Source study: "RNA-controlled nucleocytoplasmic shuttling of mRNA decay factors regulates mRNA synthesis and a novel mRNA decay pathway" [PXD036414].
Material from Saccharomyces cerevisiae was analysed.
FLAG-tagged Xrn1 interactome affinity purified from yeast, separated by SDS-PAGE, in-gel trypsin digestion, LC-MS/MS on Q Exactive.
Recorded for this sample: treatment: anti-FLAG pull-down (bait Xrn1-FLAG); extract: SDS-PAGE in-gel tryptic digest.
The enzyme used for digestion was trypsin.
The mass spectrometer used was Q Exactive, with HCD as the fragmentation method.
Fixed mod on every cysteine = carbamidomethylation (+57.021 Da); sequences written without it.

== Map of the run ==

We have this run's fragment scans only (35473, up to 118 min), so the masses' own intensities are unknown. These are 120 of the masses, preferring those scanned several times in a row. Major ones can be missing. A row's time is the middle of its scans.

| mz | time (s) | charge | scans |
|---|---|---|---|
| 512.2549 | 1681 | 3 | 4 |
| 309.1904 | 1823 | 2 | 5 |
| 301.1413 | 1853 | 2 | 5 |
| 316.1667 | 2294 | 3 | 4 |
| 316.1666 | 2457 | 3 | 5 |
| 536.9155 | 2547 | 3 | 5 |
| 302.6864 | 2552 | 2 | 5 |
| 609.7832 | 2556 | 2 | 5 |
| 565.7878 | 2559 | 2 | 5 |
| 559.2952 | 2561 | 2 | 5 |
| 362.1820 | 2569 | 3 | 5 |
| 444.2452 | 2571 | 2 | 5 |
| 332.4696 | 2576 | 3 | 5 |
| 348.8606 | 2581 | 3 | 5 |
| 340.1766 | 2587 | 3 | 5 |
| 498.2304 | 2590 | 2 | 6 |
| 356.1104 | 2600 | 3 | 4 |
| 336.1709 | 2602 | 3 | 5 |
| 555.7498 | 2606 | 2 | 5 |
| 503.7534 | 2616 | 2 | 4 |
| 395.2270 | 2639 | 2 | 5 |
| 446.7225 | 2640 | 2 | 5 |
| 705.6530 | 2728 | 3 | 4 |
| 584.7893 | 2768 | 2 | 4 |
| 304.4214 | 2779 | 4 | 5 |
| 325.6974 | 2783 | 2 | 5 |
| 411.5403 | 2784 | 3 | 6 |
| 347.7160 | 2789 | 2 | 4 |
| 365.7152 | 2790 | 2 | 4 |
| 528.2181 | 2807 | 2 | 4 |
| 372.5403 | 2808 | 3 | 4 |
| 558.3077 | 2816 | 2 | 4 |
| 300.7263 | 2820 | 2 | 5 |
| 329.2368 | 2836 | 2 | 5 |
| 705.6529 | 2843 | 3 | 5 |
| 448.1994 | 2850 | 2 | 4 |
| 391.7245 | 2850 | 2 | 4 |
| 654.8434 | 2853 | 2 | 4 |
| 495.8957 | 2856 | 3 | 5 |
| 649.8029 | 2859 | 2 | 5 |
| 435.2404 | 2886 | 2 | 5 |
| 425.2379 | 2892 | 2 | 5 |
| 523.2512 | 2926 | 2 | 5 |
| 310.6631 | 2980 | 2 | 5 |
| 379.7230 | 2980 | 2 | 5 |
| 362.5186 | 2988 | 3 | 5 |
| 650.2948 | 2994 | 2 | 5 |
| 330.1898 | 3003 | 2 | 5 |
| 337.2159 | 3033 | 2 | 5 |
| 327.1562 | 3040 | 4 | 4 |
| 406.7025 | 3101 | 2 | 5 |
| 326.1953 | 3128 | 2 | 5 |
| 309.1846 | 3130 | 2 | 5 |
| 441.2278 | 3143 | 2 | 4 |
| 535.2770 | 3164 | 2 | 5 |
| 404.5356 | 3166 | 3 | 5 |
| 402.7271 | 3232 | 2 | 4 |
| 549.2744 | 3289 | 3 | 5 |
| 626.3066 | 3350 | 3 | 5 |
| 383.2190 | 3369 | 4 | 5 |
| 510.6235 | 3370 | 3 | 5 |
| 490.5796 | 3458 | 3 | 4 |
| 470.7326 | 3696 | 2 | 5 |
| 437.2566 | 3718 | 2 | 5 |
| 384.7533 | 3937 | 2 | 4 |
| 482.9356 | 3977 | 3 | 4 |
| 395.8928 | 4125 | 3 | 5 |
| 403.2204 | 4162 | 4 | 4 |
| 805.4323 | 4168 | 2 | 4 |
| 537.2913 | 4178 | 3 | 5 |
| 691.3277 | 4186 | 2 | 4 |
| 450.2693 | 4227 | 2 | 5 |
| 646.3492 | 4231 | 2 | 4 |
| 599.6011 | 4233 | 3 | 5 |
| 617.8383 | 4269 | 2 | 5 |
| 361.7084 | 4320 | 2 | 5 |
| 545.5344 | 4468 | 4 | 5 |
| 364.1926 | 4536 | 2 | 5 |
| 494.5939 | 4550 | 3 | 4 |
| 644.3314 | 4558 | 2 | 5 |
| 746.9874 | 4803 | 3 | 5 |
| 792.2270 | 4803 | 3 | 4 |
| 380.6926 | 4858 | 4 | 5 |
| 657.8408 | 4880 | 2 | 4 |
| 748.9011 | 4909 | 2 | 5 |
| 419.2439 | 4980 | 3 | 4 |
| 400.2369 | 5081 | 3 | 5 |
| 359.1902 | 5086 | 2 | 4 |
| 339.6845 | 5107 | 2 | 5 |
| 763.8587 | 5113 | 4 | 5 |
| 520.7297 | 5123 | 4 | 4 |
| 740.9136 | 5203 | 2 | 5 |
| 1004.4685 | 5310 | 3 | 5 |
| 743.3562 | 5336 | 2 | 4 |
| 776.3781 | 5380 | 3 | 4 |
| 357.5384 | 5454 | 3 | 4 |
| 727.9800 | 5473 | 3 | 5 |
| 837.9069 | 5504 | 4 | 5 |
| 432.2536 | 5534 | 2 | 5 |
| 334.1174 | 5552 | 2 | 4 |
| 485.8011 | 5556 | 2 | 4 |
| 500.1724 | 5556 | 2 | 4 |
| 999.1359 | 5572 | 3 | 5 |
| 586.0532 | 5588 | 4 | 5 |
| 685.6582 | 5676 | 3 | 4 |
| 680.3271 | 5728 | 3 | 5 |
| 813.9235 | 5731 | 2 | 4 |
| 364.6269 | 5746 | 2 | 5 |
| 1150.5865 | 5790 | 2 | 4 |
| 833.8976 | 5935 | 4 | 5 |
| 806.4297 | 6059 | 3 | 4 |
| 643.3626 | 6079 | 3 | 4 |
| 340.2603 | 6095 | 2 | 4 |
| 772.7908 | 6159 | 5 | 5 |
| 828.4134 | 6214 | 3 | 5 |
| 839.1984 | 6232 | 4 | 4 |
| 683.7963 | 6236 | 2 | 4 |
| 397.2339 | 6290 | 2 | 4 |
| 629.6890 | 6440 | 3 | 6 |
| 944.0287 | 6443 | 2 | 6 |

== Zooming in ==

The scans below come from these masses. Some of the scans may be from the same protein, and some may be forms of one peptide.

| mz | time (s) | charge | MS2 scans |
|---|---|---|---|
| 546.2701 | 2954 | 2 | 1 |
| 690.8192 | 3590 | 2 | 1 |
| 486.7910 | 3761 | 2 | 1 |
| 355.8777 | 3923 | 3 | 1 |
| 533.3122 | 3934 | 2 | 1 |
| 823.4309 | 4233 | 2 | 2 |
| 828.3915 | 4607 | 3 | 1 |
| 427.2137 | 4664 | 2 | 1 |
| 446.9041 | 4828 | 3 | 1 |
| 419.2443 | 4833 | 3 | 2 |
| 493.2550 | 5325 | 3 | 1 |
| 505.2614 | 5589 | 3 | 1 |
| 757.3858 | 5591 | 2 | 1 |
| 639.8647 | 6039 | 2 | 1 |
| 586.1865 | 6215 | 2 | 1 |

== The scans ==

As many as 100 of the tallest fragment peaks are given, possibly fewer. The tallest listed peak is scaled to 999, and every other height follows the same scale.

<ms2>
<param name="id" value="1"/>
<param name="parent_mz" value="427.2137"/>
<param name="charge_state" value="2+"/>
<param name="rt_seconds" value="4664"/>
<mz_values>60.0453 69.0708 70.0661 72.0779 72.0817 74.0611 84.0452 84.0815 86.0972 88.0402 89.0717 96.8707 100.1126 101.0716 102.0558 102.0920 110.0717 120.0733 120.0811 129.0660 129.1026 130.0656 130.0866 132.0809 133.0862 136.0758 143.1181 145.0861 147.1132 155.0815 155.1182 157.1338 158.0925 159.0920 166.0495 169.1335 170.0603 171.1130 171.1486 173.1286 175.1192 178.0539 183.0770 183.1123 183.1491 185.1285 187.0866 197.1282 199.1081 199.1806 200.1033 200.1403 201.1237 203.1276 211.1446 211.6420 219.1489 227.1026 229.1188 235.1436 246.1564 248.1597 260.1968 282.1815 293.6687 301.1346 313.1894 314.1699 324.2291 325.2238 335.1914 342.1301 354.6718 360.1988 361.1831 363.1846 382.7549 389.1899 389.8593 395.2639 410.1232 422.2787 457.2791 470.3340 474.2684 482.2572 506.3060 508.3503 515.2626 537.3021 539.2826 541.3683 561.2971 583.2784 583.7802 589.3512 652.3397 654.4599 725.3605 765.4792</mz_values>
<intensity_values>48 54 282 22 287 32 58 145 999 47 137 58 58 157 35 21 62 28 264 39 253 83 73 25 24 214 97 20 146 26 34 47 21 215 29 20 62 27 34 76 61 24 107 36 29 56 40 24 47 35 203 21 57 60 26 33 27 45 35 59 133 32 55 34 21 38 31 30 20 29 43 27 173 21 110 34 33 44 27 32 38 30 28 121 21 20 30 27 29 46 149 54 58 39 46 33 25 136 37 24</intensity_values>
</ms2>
Candidates, best first:
* GAWGFSTK, probability 0.99
What each peak is: {"60.05": "imm. S", "74.06": "imm. T", "84.08": "imm. K-NH3", "101.07": "a2", "120.08": "imm. F", "129.07": "b2", "129.10": "y1-H2O", "130.09": "y1-NH3", "147.11": "y1", "159.09": "imm. W", "248.16": "y2", "335.19": "y3", "354.67": "y6-NH3(2+)", "363.18": "y6(2+)", "482.26": "y4", "539.28": "y5", "725.36": "y6"}

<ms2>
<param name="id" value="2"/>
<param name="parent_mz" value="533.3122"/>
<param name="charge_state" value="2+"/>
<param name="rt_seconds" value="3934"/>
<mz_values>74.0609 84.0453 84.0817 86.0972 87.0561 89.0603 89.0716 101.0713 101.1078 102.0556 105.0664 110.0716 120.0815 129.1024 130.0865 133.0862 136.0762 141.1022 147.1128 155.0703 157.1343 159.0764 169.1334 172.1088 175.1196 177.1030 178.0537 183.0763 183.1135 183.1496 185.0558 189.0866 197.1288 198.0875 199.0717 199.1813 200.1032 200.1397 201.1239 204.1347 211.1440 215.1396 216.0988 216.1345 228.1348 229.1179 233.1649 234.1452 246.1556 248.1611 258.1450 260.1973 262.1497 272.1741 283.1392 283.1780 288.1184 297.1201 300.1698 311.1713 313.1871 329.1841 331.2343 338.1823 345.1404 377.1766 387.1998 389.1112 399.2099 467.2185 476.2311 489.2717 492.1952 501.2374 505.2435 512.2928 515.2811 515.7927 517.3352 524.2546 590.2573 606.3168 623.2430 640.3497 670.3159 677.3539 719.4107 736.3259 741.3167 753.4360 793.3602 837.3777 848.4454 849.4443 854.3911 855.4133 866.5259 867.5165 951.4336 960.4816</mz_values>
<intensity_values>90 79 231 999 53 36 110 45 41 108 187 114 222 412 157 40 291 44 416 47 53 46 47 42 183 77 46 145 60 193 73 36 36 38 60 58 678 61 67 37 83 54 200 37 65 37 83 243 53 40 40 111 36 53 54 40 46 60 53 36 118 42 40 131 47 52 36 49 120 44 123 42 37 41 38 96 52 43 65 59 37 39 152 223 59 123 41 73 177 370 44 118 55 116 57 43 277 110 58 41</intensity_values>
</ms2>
Candidates, best first:
* AQILQIHSR, probability 0.99
What each peak is: {"84.05": "imm. Q-NH3", "86.10": "imm. L/I", "101.07": "imm. Q", "110.07": "imm. H", "172.11": "a2", "175.12": "y1", "183.08": "b2-NH3", "200.10": "b2", "262.15": "y2", "313.19": "b3", "338.18": "int. IHS", "399.21": "y3", "512.29": "y4", "640.35": "y5", "753.44": "y6", "866.53": "y7"}

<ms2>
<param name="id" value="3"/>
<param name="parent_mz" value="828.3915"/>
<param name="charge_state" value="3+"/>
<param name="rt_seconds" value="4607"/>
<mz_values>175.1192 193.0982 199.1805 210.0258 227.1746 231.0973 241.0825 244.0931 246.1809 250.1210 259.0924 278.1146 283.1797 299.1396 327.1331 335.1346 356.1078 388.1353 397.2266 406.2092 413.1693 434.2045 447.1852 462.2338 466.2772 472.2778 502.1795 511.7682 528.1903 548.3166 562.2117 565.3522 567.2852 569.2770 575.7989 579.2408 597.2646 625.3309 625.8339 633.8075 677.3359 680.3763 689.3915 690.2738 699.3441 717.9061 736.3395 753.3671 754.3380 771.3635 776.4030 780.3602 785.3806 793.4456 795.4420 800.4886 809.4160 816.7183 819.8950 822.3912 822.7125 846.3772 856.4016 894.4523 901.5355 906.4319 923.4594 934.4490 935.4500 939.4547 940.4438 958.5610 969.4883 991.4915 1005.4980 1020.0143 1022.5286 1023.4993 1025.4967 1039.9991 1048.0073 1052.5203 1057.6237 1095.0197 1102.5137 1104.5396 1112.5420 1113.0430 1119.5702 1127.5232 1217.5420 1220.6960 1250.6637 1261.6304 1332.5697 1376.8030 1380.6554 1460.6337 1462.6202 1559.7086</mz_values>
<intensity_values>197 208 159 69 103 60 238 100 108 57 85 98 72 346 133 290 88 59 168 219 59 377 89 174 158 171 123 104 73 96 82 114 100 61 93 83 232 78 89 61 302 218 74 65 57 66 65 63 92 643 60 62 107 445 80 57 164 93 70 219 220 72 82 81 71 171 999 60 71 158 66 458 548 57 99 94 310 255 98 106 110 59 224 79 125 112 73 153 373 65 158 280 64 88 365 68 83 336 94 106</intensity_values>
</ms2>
Candidates, best first:
* EEDATPASLHQDHYLVPYNQR, probability 0.90
What each peak is: {"175.12": "y1", "231.10": "a2", "241.08": "b2-H2O", "259.09": "b2", "356.11": "b3-H2O", "528.19": "b5-H2O", "677.34": "y5", "776.40": "y6", "785.38": "y12(2+)", "822.39": "precursor-H2O(3+)", "822.71": "precursor-NH3(3+)", "969.49": "y16(2+)", "1020.01": "y17(2+)", "1104.54": "y19-NH3(2+)", "1113.04": "y19(2+)"}

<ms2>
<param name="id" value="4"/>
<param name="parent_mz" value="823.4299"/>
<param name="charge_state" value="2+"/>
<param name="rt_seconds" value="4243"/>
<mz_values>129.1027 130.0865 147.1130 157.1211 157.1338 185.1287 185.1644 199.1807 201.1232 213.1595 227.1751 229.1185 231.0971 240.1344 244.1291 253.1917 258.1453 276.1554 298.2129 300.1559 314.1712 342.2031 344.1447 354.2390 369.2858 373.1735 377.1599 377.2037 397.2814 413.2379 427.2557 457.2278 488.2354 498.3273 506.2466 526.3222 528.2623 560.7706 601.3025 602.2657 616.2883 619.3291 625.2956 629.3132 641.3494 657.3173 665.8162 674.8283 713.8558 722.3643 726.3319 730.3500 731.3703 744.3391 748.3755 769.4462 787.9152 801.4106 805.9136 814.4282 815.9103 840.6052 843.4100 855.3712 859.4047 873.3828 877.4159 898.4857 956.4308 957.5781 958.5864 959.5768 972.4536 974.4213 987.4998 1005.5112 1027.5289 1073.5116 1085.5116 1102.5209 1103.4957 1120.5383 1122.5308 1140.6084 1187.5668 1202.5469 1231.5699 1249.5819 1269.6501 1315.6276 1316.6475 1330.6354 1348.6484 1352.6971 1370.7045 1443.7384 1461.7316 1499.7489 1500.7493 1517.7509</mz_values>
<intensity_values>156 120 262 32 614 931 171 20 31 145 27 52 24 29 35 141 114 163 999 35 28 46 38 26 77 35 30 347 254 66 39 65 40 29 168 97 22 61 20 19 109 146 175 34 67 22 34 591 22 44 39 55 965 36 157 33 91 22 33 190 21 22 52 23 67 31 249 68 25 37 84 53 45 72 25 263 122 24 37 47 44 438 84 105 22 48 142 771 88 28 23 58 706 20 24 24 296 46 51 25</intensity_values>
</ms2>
Candidates, best first:
* AIDIIEKDETWNAK, probability 0.98
What each peak is: {"129.10": "y1-H2O", "130.09": "y1-NH3", "147.11": "y1", "157.13": "a2", "185.13": "b2", "201.12": "y2-NH3", "300.16": "b3", "342.20": "int. IDI", "373.17": "int. EKD", "413.24": "b4", "526.32": "b5", "560.77": "y9(2+)", "601.30": "y5-H2O", "619.33": "y5", "722.36": "y12-H2O(2+)", "730.35": "y6-H2O", "731.37": "y12(2+)", "748.38": "y6", "787.92": "y13(2+)", "814.43": "precursor-H2O(2+)", "898.49": "b8", "1027.53": "b9", "1102.52": "y9-H2O", "1103.50": "y9-NH3", "1120.54": "y9", "1443.74": "y12-H2O", "1461.73": "y12", "1499.75": "b13", "1500.75": "b13+i"}

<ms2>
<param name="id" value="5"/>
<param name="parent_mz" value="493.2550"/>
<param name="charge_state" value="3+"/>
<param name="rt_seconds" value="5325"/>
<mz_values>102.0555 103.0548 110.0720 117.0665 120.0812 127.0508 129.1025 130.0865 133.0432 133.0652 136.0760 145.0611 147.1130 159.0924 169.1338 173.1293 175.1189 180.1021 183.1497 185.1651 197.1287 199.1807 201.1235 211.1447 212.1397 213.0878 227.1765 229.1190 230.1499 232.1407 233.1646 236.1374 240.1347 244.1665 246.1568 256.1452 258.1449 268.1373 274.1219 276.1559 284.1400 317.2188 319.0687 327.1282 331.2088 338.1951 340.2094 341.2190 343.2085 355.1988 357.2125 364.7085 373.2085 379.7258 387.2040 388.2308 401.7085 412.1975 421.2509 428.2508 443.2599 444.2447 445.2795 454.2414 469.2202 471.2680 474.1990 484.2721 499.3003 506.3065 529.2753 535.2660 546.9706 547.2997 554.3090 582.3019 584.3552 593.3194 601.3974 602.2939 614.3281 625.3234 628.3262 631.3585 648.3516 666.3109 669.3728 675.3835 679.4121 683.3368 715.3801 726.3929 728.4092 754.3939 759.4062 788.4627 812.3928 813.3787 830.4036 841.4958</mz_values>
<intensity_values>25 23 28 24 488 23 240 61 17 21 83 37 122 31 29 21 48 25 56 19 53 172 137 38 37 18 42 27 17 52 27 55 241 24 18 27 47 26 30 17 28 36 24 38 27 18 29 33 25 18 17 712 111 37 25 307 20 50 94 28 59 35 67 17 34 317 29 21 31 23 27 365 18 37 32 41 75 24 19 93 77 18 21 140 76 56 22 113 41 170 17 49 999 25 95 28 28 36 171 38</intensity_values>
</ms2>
Candidates, best first:
* DIKPDNFLM(+15.99)GVGR, probability 0.99
What each peak is: {"120.08": "imm. F", "175.12": "y1", "201.12": "a2", "229.12": "b2", "232.14": "y2", "236.14": "y5-CH4SO(2+)", "268.14": "y5(2+)", "327.13": "int. PDN", "331.21": "y3", "357.21": "b3", "388.23": "y4", "471.27": "y5-CH4SO", "474.20": "int. PDNF", "535.27": "y5", "584.36": "y6-CH4SO", "593.32": "y11-CH4SO(2+)", "625.32": "y11(2+)", "648.35": "y6", "666.31": "b6-NH3", "683.34": "b6", "812.39": "b7-H2O", "813.38": "b7-NH3", "830.40": "b7"}

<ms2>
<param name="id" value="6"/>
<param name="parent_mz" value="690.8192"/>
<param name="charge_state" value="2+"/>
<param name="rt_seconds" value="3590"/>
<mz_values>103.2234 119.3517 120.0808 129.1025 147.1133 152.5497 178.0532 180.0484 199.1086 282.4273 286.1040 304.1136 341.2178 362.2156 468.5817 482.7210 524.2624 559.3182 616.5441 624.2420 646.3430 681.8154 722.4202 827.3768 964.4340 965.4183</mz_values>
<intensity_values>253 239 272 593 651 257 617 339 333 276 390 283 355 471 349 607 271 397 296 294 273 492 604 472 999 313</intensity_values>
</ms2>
Candidates, best first:
* SSELHSYVDSEK, probability 0.90
What each peak is: {"129.10": "y1-H2O", "147.11": "y1", "286.10": "b3-H2O", "304.11": "b3", "482.72": "y8(2+)", "681.82": "precursor-H2O(2+)", "827.38": "y7", "964.43": "y8"}

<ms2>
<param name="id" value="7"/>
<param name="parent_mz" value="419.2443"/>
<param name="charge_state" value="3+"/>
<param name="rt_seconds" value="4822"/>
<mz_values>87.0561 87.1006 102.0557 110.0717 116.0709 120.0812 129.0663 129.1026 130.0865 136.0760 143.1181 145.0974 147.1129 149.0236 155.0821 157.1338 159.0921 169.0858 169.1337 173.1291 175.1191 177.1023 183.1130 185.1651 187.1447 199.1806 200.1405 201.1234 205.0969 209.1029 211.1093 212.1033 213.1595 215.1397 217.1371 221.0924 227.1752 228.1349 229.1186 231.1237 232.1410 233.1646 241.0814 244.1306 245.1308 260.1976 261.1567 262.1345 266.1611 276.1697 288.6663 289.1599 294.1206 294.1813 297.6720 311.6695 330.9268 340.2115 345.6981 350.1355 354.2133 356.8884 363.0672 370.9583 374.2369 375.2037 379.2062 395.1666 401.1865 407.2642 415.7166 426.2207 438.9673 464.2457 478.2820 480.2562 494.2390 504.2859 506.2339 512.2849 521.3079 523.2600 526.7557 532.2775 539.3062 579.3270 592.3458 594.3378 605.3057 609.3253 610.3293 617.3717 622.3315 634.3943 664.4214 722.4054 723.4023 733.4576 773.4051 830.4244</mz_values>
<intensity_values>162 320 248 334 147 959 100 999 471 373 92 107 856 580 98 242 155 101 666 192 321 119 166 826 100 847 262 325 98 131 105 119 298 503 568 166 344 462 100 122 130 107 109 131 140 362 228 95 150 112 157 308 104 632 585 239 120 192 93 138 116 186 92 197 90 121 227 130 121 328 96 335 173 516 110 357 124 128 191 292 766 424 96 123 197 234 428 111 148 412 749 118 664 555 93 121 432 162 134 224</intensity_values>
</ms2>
Candidates, best first:
* KHAGEVLNLFK, probability 0.99
What each peak is: {"87.06": "imm. N", "102.06": "imm. E", "110.07": "imm. H", "120.08": "imm. F", "129.10": "y1-H2O", "130.09": "y1-NH3", "147.11": "y1", "261.16": "y4(2+)", "262.13": "b5(2+)", "266.16": "b2", "276.17": "y2-H2O", "294.18": "y2", "311.67": "b6(2+)", "375.20": "int. NLF", "395.17": "int. HAGE", "407.26": "y3", "504.29": "y4-NH3", "506.23": "b5-NH3", "521.31": "y4", "523.26": "b5", "594.34": "a6", "605.31": "b6-NH3", "617.37": "y5-NH3", "622.33": "b6", "634.39": "y5", "733.46": "y6"}

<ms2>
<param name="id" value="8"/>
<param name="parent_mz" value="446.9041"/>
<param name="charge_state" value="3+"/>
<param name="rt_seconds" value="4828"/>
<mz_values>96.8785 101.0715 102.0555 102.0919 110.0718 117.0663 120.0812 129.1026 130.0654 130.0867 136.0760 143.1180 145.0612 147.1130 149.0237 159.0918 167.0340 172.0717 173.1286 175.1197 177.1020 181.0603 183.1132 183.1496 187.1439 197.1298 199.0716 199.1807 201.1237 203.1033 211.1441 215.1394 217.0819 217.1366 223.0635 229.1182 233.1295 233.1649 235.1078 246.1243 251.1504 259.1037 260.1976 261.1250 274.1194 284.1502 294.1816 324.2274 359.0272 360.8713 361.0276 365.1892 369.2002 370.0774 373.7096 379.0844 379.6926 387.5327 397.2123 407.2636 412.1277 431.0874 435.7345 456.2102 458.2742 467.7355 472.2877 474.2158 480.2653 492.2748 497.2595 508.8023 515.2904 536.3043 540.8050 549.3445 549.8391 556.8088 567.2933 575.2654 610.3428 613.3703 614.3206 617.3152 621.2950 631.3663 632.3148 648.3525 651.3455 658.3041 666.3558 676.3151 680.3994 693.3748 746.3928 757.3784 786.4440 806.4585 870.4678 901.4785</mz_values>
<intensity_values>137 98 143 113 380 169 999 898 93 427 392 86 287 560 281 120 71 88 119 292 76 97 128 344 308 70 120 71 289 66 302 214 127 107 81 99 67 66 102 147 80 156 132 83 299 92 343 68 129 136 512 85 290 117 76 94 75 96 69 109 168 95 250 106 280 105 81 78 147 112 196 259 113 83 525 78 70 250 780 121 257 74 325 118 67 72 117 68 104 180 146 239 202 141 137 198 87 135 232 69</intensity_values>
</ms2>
Candidates, best first:
* SGNPLLM(+15.99)LQGHR, probability 0.99
What each peak is: {"101.07": "imm. Q", "110.07": "imm. H", "117.07": "a2", "145.06": "b2", "175.12": "y1", "259.10": "b3", "360.87": "y9(3+)", "369.20": "y3", "435.73": "y7(2+)", "492.27": "y8(2+)", "497.26": "y4", "508.80": "y9-CH4SO(2+)", "540.81": "y9(2+)", "610.34": "y5", "757.38": "y6", "870.47": "y7"}

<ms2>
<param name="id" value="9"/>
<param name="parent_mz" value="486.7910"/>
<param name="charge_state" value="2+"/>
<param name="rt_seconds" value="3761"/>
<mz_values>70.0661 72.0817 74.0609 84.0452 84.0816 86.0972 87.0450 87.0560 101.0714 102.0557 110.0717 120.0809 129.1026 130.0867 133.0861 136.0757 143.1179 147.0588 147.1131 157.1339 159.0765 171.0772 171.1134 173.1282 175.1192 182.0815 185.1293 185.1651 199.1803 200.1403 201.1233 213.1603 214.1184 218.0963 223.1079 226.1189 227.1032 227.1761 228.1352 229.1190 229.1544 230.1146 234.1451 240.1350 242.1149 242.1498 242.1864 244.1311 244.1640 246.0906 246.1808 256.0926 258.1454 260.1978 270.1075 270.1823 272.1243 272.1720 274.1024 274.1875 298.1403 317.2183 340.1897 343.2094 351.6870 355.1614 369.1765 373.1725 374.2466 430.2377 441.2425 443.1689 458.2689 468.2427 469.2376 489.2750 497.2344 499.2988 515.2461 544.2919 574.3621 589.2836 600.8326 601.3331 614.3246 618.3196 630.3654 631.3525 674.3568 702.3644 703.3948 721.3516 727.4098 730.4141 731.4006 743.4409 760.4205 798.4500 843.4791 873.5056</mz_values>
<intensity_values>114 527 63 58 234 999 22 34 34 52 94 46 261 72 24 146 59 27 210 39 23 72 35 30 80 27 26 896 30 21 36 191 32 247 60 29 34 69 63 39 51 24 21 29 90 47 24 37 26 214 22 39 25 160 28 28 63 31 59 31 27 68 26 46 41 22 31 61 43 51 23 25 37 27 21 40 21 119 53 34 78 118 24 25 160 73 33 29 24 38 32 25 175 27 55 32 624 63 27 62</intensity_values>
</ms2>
Candidates, best first:
* VIGETGVAVK, probability 0.98
What each peak is: {"72.08": "imm. V", "74.06": "imm. T", "84.05": "imm. E-H2O", "84.08": "imm. K-NH3", "86.10": "imm. L/I", "102.06": "imm. E", "129.10": "y1-H2O", "130.09": "y1-NH3", "143.12": "int. IG-CO", "147.11": "y1", "159.08": "int. TG", "171.11": "int. IG", "185.17": "a2", "213.16": "b2", "228.14": "int. GVA", "229.15": "y2-NH3", "240.14": "int. TGV-H2O", "242.19": "a3", "246.18": "y2", "258.15": "int. TGV", "270.18": "b3", "317.22": "y3", "574.36": "y6", "703.39": "y7", "760.42": "y8", "873.51": "y9"}

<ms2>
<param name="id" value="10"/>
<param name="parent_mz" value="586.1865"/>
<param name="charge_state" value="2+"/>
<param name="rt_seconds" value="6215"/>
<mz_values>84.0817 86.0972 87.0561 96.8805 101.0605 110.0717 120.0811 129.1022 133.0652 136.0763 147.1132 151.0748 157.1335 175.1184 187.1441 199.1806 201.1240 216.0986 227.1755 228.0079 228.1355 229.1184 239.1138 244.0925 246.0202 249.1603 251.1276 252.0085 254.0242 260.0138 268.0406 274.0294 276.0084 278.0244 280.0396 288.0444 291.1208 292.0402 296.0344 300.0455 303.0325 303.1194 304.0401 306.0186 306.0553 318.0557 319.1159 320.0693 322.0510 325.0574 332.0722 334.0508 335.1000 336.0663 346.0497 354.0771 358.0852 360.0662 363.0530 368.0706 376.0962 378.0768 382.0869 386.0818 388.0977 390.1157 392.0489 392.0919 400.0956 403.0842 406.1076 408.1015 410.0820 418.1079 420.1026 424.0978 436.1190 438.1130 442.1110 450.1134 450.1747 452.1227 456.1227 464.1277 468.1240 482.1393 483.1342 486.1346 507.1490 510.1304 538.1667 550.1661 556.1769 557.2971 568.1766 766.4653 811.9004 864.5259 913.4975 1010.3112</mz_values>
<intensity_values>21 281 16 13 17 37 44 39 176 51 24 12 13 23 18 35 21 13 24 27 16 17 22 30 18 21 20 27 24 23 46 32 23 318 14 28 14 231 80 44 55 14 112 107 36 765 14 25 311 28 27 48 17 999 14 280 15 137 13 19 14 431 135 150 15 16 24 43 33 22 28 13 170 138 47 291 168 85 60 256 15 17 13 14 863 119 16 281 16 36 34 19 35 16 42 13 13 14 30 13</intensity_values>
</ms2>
Candidates, best first: no reliable match

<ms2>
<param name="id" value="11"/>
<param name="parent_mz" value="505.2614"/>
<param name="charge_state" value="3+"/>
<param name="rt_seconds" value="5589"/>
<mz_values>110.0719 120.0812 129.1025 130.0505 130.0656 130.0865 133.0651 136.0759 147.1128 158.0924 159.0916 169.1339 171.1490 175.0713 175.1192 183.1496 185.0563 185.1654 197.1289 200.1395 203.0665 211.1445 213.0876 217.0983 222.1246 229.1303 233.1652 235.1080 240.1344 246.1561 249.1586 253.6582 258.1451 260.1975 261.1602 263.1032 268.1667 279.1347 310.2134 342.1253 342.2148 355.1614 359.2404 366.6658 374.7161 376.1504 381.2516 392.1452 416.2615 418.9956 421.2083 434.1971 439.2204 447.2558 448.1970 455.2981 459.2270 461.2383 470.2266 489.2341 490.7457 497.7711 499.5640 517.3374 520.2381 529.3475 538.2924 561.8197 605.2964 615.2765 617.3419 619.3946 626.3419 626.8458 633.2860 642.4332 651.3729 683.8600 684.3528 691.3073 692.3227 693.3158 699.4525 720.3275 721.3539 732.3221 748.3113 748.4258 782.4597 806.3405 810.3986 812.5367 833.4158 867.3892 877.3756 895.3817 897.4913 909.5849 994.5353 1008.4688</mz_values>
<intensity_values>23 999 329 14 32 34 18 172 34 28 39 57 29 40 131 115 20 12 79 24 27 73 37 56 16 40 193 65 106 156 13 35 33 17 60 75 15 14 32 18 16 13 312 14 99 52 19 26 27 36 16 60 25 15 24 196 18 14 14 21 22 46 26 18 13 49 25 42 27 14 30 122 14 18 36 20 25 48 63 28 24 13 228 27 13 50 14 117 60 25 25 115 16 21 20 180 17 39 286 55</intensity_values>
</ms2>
Candidates, best first:
* FDEKPDYLFLAR, probability 0.99
What each peak is: {"120.08": "imm. F", "136.08": "imm. Y", "158.09": "y1-NH3", "175.12": "y1", "213.09": "int. PD", "229.13": "y2-NH3", "233.17": "int. LF-CO", "235.11": "a2", "240.13": "int. EK-H2O", "246.16": "y2", "253.66": "y4(2+)", "258.15": "int. EK", "261.16": "int. LF", "263.10": "b2", "342.21": "y3-NH3", "359.24": "y3", "366.67": "b6(2+)", "376.15": "int. PDY", "392.15": "b3", "448.20": "b7(2+)", "470.23": "int. DEKP", "489.23": "int. PDYL", "497.77": "y8(2+)", "520.24": "b4", "561.82": "y9(2+)", "617.34": "y10-H2O(2+)", "619.39": "y5", "626.34": "y10(2+)", "626.85": "y10(2+)+i", "683.86": "y11(2+)", "732.32": "b6", "782.46": "y6", "867.39": "a7", "877.38": "b7-H2O", "895.38": "b7", "897.49": "y7", "994.54": "y8", "1008.47": "b8"}

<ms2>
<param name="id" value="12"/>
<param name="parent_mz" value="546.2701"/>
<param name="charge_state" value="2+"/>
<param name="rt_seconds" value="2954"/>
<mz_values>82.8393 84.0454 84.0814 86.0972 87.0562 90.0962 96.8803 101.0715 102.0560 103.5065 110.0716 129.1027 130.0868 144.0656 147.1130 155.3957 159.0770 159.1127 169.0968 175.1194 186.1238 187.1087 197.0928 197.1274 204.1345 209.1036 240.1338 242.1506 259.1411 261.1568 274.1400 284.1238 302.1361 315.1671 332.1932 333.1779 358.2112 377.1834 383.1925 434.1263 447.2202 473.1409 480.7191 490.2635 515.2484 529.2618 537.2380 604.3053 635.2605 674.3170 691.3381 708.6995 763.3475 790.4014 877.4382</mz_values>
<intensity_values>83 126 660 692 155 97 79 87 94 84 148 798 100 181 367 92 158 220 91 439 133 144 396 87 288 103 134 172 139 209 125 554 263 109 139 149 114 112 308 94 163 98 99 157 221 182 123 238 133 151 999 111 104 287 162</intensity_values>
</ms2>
Candidates, best first:
* (+42.01)-TASVSNTQNK, probability 0.99
What each peak is: {"84.05": "imm. Q-NH3", "84.08": "imm. K-NH3", "87.06": "imm. N", "101.07": "imm. Q", "129.10": "y1-H2O", "130.09": "y1-NH3", "144.07": "b1", "147.11": "y1", "187.11": "a2", "197.09": "b2-H2O", "261.16": "y2", "274.14": "a3", "284.12": "b3-H2O", "302.14": "b3", "383.19": "b4-H2O", "490.26": "y4", "604.31": "y5", "674.32": "y6-NH3", "691.34": "y6", "790.40": "y7", "877.44": "y8"}

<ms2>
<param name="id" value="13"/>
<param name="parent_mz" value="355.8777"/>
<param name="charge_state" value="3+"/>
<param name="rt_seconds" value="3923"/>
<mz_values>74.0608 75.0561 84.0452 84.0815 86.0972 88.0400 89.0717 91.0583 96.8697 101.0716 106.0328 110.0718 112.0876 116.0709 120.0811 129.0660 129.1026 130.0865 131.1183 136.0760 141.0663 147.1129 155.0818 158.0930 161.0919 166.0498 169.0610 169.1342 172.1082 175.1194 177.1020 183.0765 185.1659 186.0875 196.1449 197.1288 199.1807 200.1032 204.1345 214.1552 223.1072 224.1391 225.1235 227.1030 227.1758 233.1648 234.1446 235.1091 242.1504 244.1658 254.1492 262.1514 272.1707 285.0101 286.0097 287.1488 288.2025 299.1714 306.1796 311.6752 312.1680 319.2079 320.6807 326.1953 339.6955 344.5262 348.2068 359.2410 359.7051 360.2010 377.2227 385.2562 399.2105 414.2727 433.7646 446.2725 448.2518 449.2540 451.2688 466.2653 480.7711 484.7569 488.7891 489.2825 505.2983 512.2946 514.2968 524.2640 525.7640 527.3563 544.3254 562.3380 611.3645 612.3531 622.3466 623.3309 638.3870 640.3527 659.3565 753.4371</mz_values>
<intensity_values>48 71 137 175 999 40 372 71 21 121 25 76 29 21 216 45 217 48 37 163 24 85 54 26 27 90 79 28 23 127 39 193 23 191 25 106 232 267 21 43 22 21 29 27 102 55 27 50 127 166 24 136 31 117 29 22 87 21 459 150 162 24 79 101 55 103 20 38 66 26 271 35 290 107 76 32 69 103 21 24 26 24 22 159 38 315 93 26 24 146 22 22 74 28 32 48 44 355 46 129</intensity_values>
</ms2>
The same neutral mass as scan 2, in a different charge state and at about the same time. The peaks in common include that scan's b2, y1, y2, y3, y4, y5 and y6.
Candidates, best first:
* AQILQIHSR, probability 0.99
What each peak is: {"84.05": "imm. Q-NH3", "86.10": "imm. L/I", "101.07": "imm. Q", "110.07": "imm. H", "112.09": "imm. R-NH3", "158.09": "y1-NH3", "172.11": "a2", "175.12": "y1", "183.08": "b2-NH3", "199.18": "int. IL-CO", "200.10": "b2", "214.16": "int. QI-CO", "227.18": "int. IL", "242.15": "int. QI", "262.15": "y2", "311.68": "y5-H2O(2+)", "312.17": "y5-NH3(2+)", "320.68": "y5(2+)", "377.22": "y6(2+)", "399.21": "y3", "433.76": "y7(2+)", "488.79": "y8-H2O(2+)", "489.28": "y8-NH3(2+)", "512.29": "y4", "622.35": "y5-H2O", "623.33": "y5-NH3", "640.35": "y5", "753.44": "y6"}

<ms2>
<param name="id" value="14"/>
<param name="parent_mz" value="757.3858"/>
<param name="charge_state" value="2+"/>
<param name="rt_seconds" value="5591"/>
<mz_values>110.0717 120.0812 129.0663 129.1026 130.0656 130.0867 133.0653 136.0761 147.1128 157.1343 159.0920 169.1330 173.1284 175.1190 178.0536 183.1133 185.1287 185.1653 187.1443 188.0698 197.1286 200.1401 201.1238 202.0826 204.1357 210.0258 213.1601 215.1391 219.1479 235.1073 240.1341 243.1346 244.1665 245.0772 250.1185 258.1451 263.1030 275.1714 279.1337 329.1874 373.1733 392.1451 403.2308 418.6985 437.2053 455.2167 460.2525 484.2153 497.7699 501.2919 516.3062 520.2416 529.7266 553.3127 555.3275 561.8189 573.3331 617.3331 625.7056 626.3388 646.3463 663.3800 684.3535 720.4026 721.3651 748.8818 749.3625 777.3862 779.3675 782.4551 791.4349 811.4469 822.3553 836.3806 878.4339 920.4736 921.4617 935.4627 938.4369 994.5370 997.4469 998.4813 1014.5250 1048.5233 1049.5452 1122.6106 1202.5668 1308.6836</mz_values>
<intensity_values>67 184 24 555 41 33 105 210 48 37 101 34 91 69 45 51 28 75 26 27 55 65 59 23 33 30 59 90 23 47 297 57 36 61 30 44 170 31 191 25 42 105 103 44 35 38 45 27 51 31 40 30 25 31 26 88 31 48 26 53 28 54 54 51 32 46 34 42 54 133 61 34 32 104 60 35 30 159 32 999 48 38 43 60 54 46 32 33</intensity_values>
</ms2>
The same neutral mass as scan 11, at another charge and at about the same time. The peaks in common include that scan's b3, b4, y1, y6, y8, y8(2+), y9(2+) and y10(2+).
Candidates, best first:
* FDEKPDYLFLAR, probability 0.90
What each peak is: {"120.08": "imm. F", "136.08": "imm. Y", "175.12": "y1", "235.11": "a2", "263.10": "b2", "373.17": "int. DEK", "392.15": "b3", "497.77": "y8(2+)", "520.24": "b4", "561.82": "y9(2+)", "617.33": "y10-H2O(2+)", "626.34": "y10(2+)", "748.88": "precursor-NH3(2+)", "782.46": "y6", "994.54": "y8"}

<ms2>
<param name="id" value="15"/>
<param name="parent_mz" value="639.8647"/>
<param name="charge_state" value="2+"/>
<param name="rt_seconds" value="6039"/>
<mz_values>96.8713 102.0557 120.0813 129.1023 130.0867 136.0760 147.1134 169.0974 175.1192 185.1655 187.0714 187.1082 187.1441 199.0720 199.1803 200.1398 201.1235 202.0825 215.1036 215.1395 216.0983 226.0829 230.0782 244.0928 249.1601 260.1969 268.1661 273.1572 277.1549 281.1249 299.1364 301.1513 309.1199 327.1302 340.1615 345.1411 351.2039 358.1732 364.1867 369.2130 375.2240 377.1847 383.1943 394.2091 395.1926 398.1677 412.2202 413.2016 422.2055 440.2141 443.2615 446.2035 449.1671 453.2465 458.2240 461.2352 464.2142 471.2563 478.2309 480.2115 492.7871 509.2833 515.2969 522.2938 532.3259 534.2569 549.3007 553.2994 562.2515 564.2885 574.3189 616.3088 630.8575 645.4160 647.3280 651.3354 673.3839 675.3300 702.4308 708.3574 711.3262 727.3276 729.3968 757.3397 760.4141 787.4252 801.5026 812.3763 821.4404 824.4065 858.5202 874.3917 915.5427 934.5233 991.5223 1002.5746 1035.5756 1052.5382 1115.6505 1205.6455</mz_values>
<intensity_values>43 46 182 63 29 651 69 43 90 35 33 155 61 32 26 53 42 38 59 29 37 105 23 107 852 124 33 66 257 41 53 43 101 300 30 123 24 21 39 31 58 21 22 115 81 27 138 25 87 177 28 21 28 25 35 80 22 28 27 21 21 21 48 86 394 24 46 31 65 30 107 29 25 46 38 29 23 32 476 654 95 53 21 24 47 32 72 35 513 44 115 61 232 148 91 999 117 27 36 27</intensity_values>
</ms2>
Candidates, best first:
* YLSGGVGIPFIR, probability 0.99
What each peak is: {"120.08": "imm. F", "136.08": "imm. Y", "175.12": "y1", "201.12": "int. LS", "202.08": "int. SGG", "249.16": "a2", "268.17": "int. GIP", "277.15": "b2", "301.15": "int. SGGV", "364.19": "b3", "478.23": "b5", "492.79": "y10-H2O(2+)", "515.30": "y4-NH3", "532.33": "y4", "616.31": "b7-H2O", "630.86": "precursor-H2O(2+)", "702.43": "y6", "729.40": "b8-H2O", "801.50": "y7", "858.52": "y8", "915.54": "y9", "991.52": "b10", "1002.57": "y10", "1115.65": "y11"}

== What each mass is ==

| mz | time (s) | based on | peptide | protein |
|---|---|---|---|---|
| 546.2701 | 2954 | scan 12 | (+42.01)-TASVSNTQNK | TUP1 |
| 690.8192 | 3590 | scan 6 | SSELHSYVDSEK | ERG7 |
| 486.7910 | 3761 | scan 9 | VIGETGVAVK | TMA64 |
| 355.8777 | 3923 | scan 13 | AQILQIHSR | RPT5 |
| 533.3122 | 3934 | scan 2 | AQILQIHSR | RPT5 |
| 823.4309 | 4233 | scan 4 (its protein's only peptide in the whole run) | AIDIIEKDETWNAK | REV3 (rests on one peptide) |
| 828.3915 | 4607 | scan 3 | EEDATPASLHQDHYLVPYNQR | TUP1 |
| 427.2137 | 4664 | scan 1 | GAWGFSTK | ERG7 |
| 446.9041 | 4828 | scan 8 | SGNPLLM(+15.99)LQGHR | TUP1 |
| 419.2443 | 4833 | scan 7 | KHAGEVLNLFK | NCL1 |
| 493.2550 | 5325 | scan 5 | DIKPDNFLM(+15.99)GVGR | HRR25 |
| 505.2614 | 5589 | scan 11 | FDEKPDYLFLAR | HRR25 |
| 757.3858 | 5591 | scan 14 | FDEKPDYLFLAR | HRR25 |
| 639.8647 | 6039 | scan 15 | YLSGGVGIPFIR | HRR25 |
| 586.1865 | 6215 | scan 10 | unknown | - |

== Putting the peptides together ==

- Scans 1 and 6: 2 peptides of Lanosterol synthase ERG7 (ERG7, P38604). These scans cover residues 441-448 and 638-649 of its 731 residues.
- Scans 3, 8 and 12: 3 peptides of General transcriptional corepressor TUP1 (TUP1, P16649). These scans cover residues 2-11, 271-291 and 661-672 of its 713 residues.
- Scans 5, 11, 14 and 15: 3 peptides of Casein kinase I homolog HRR25 (HRR25, P29295). These scans cover residues 58-69, 128-140 and 260-271 of its 494 residues.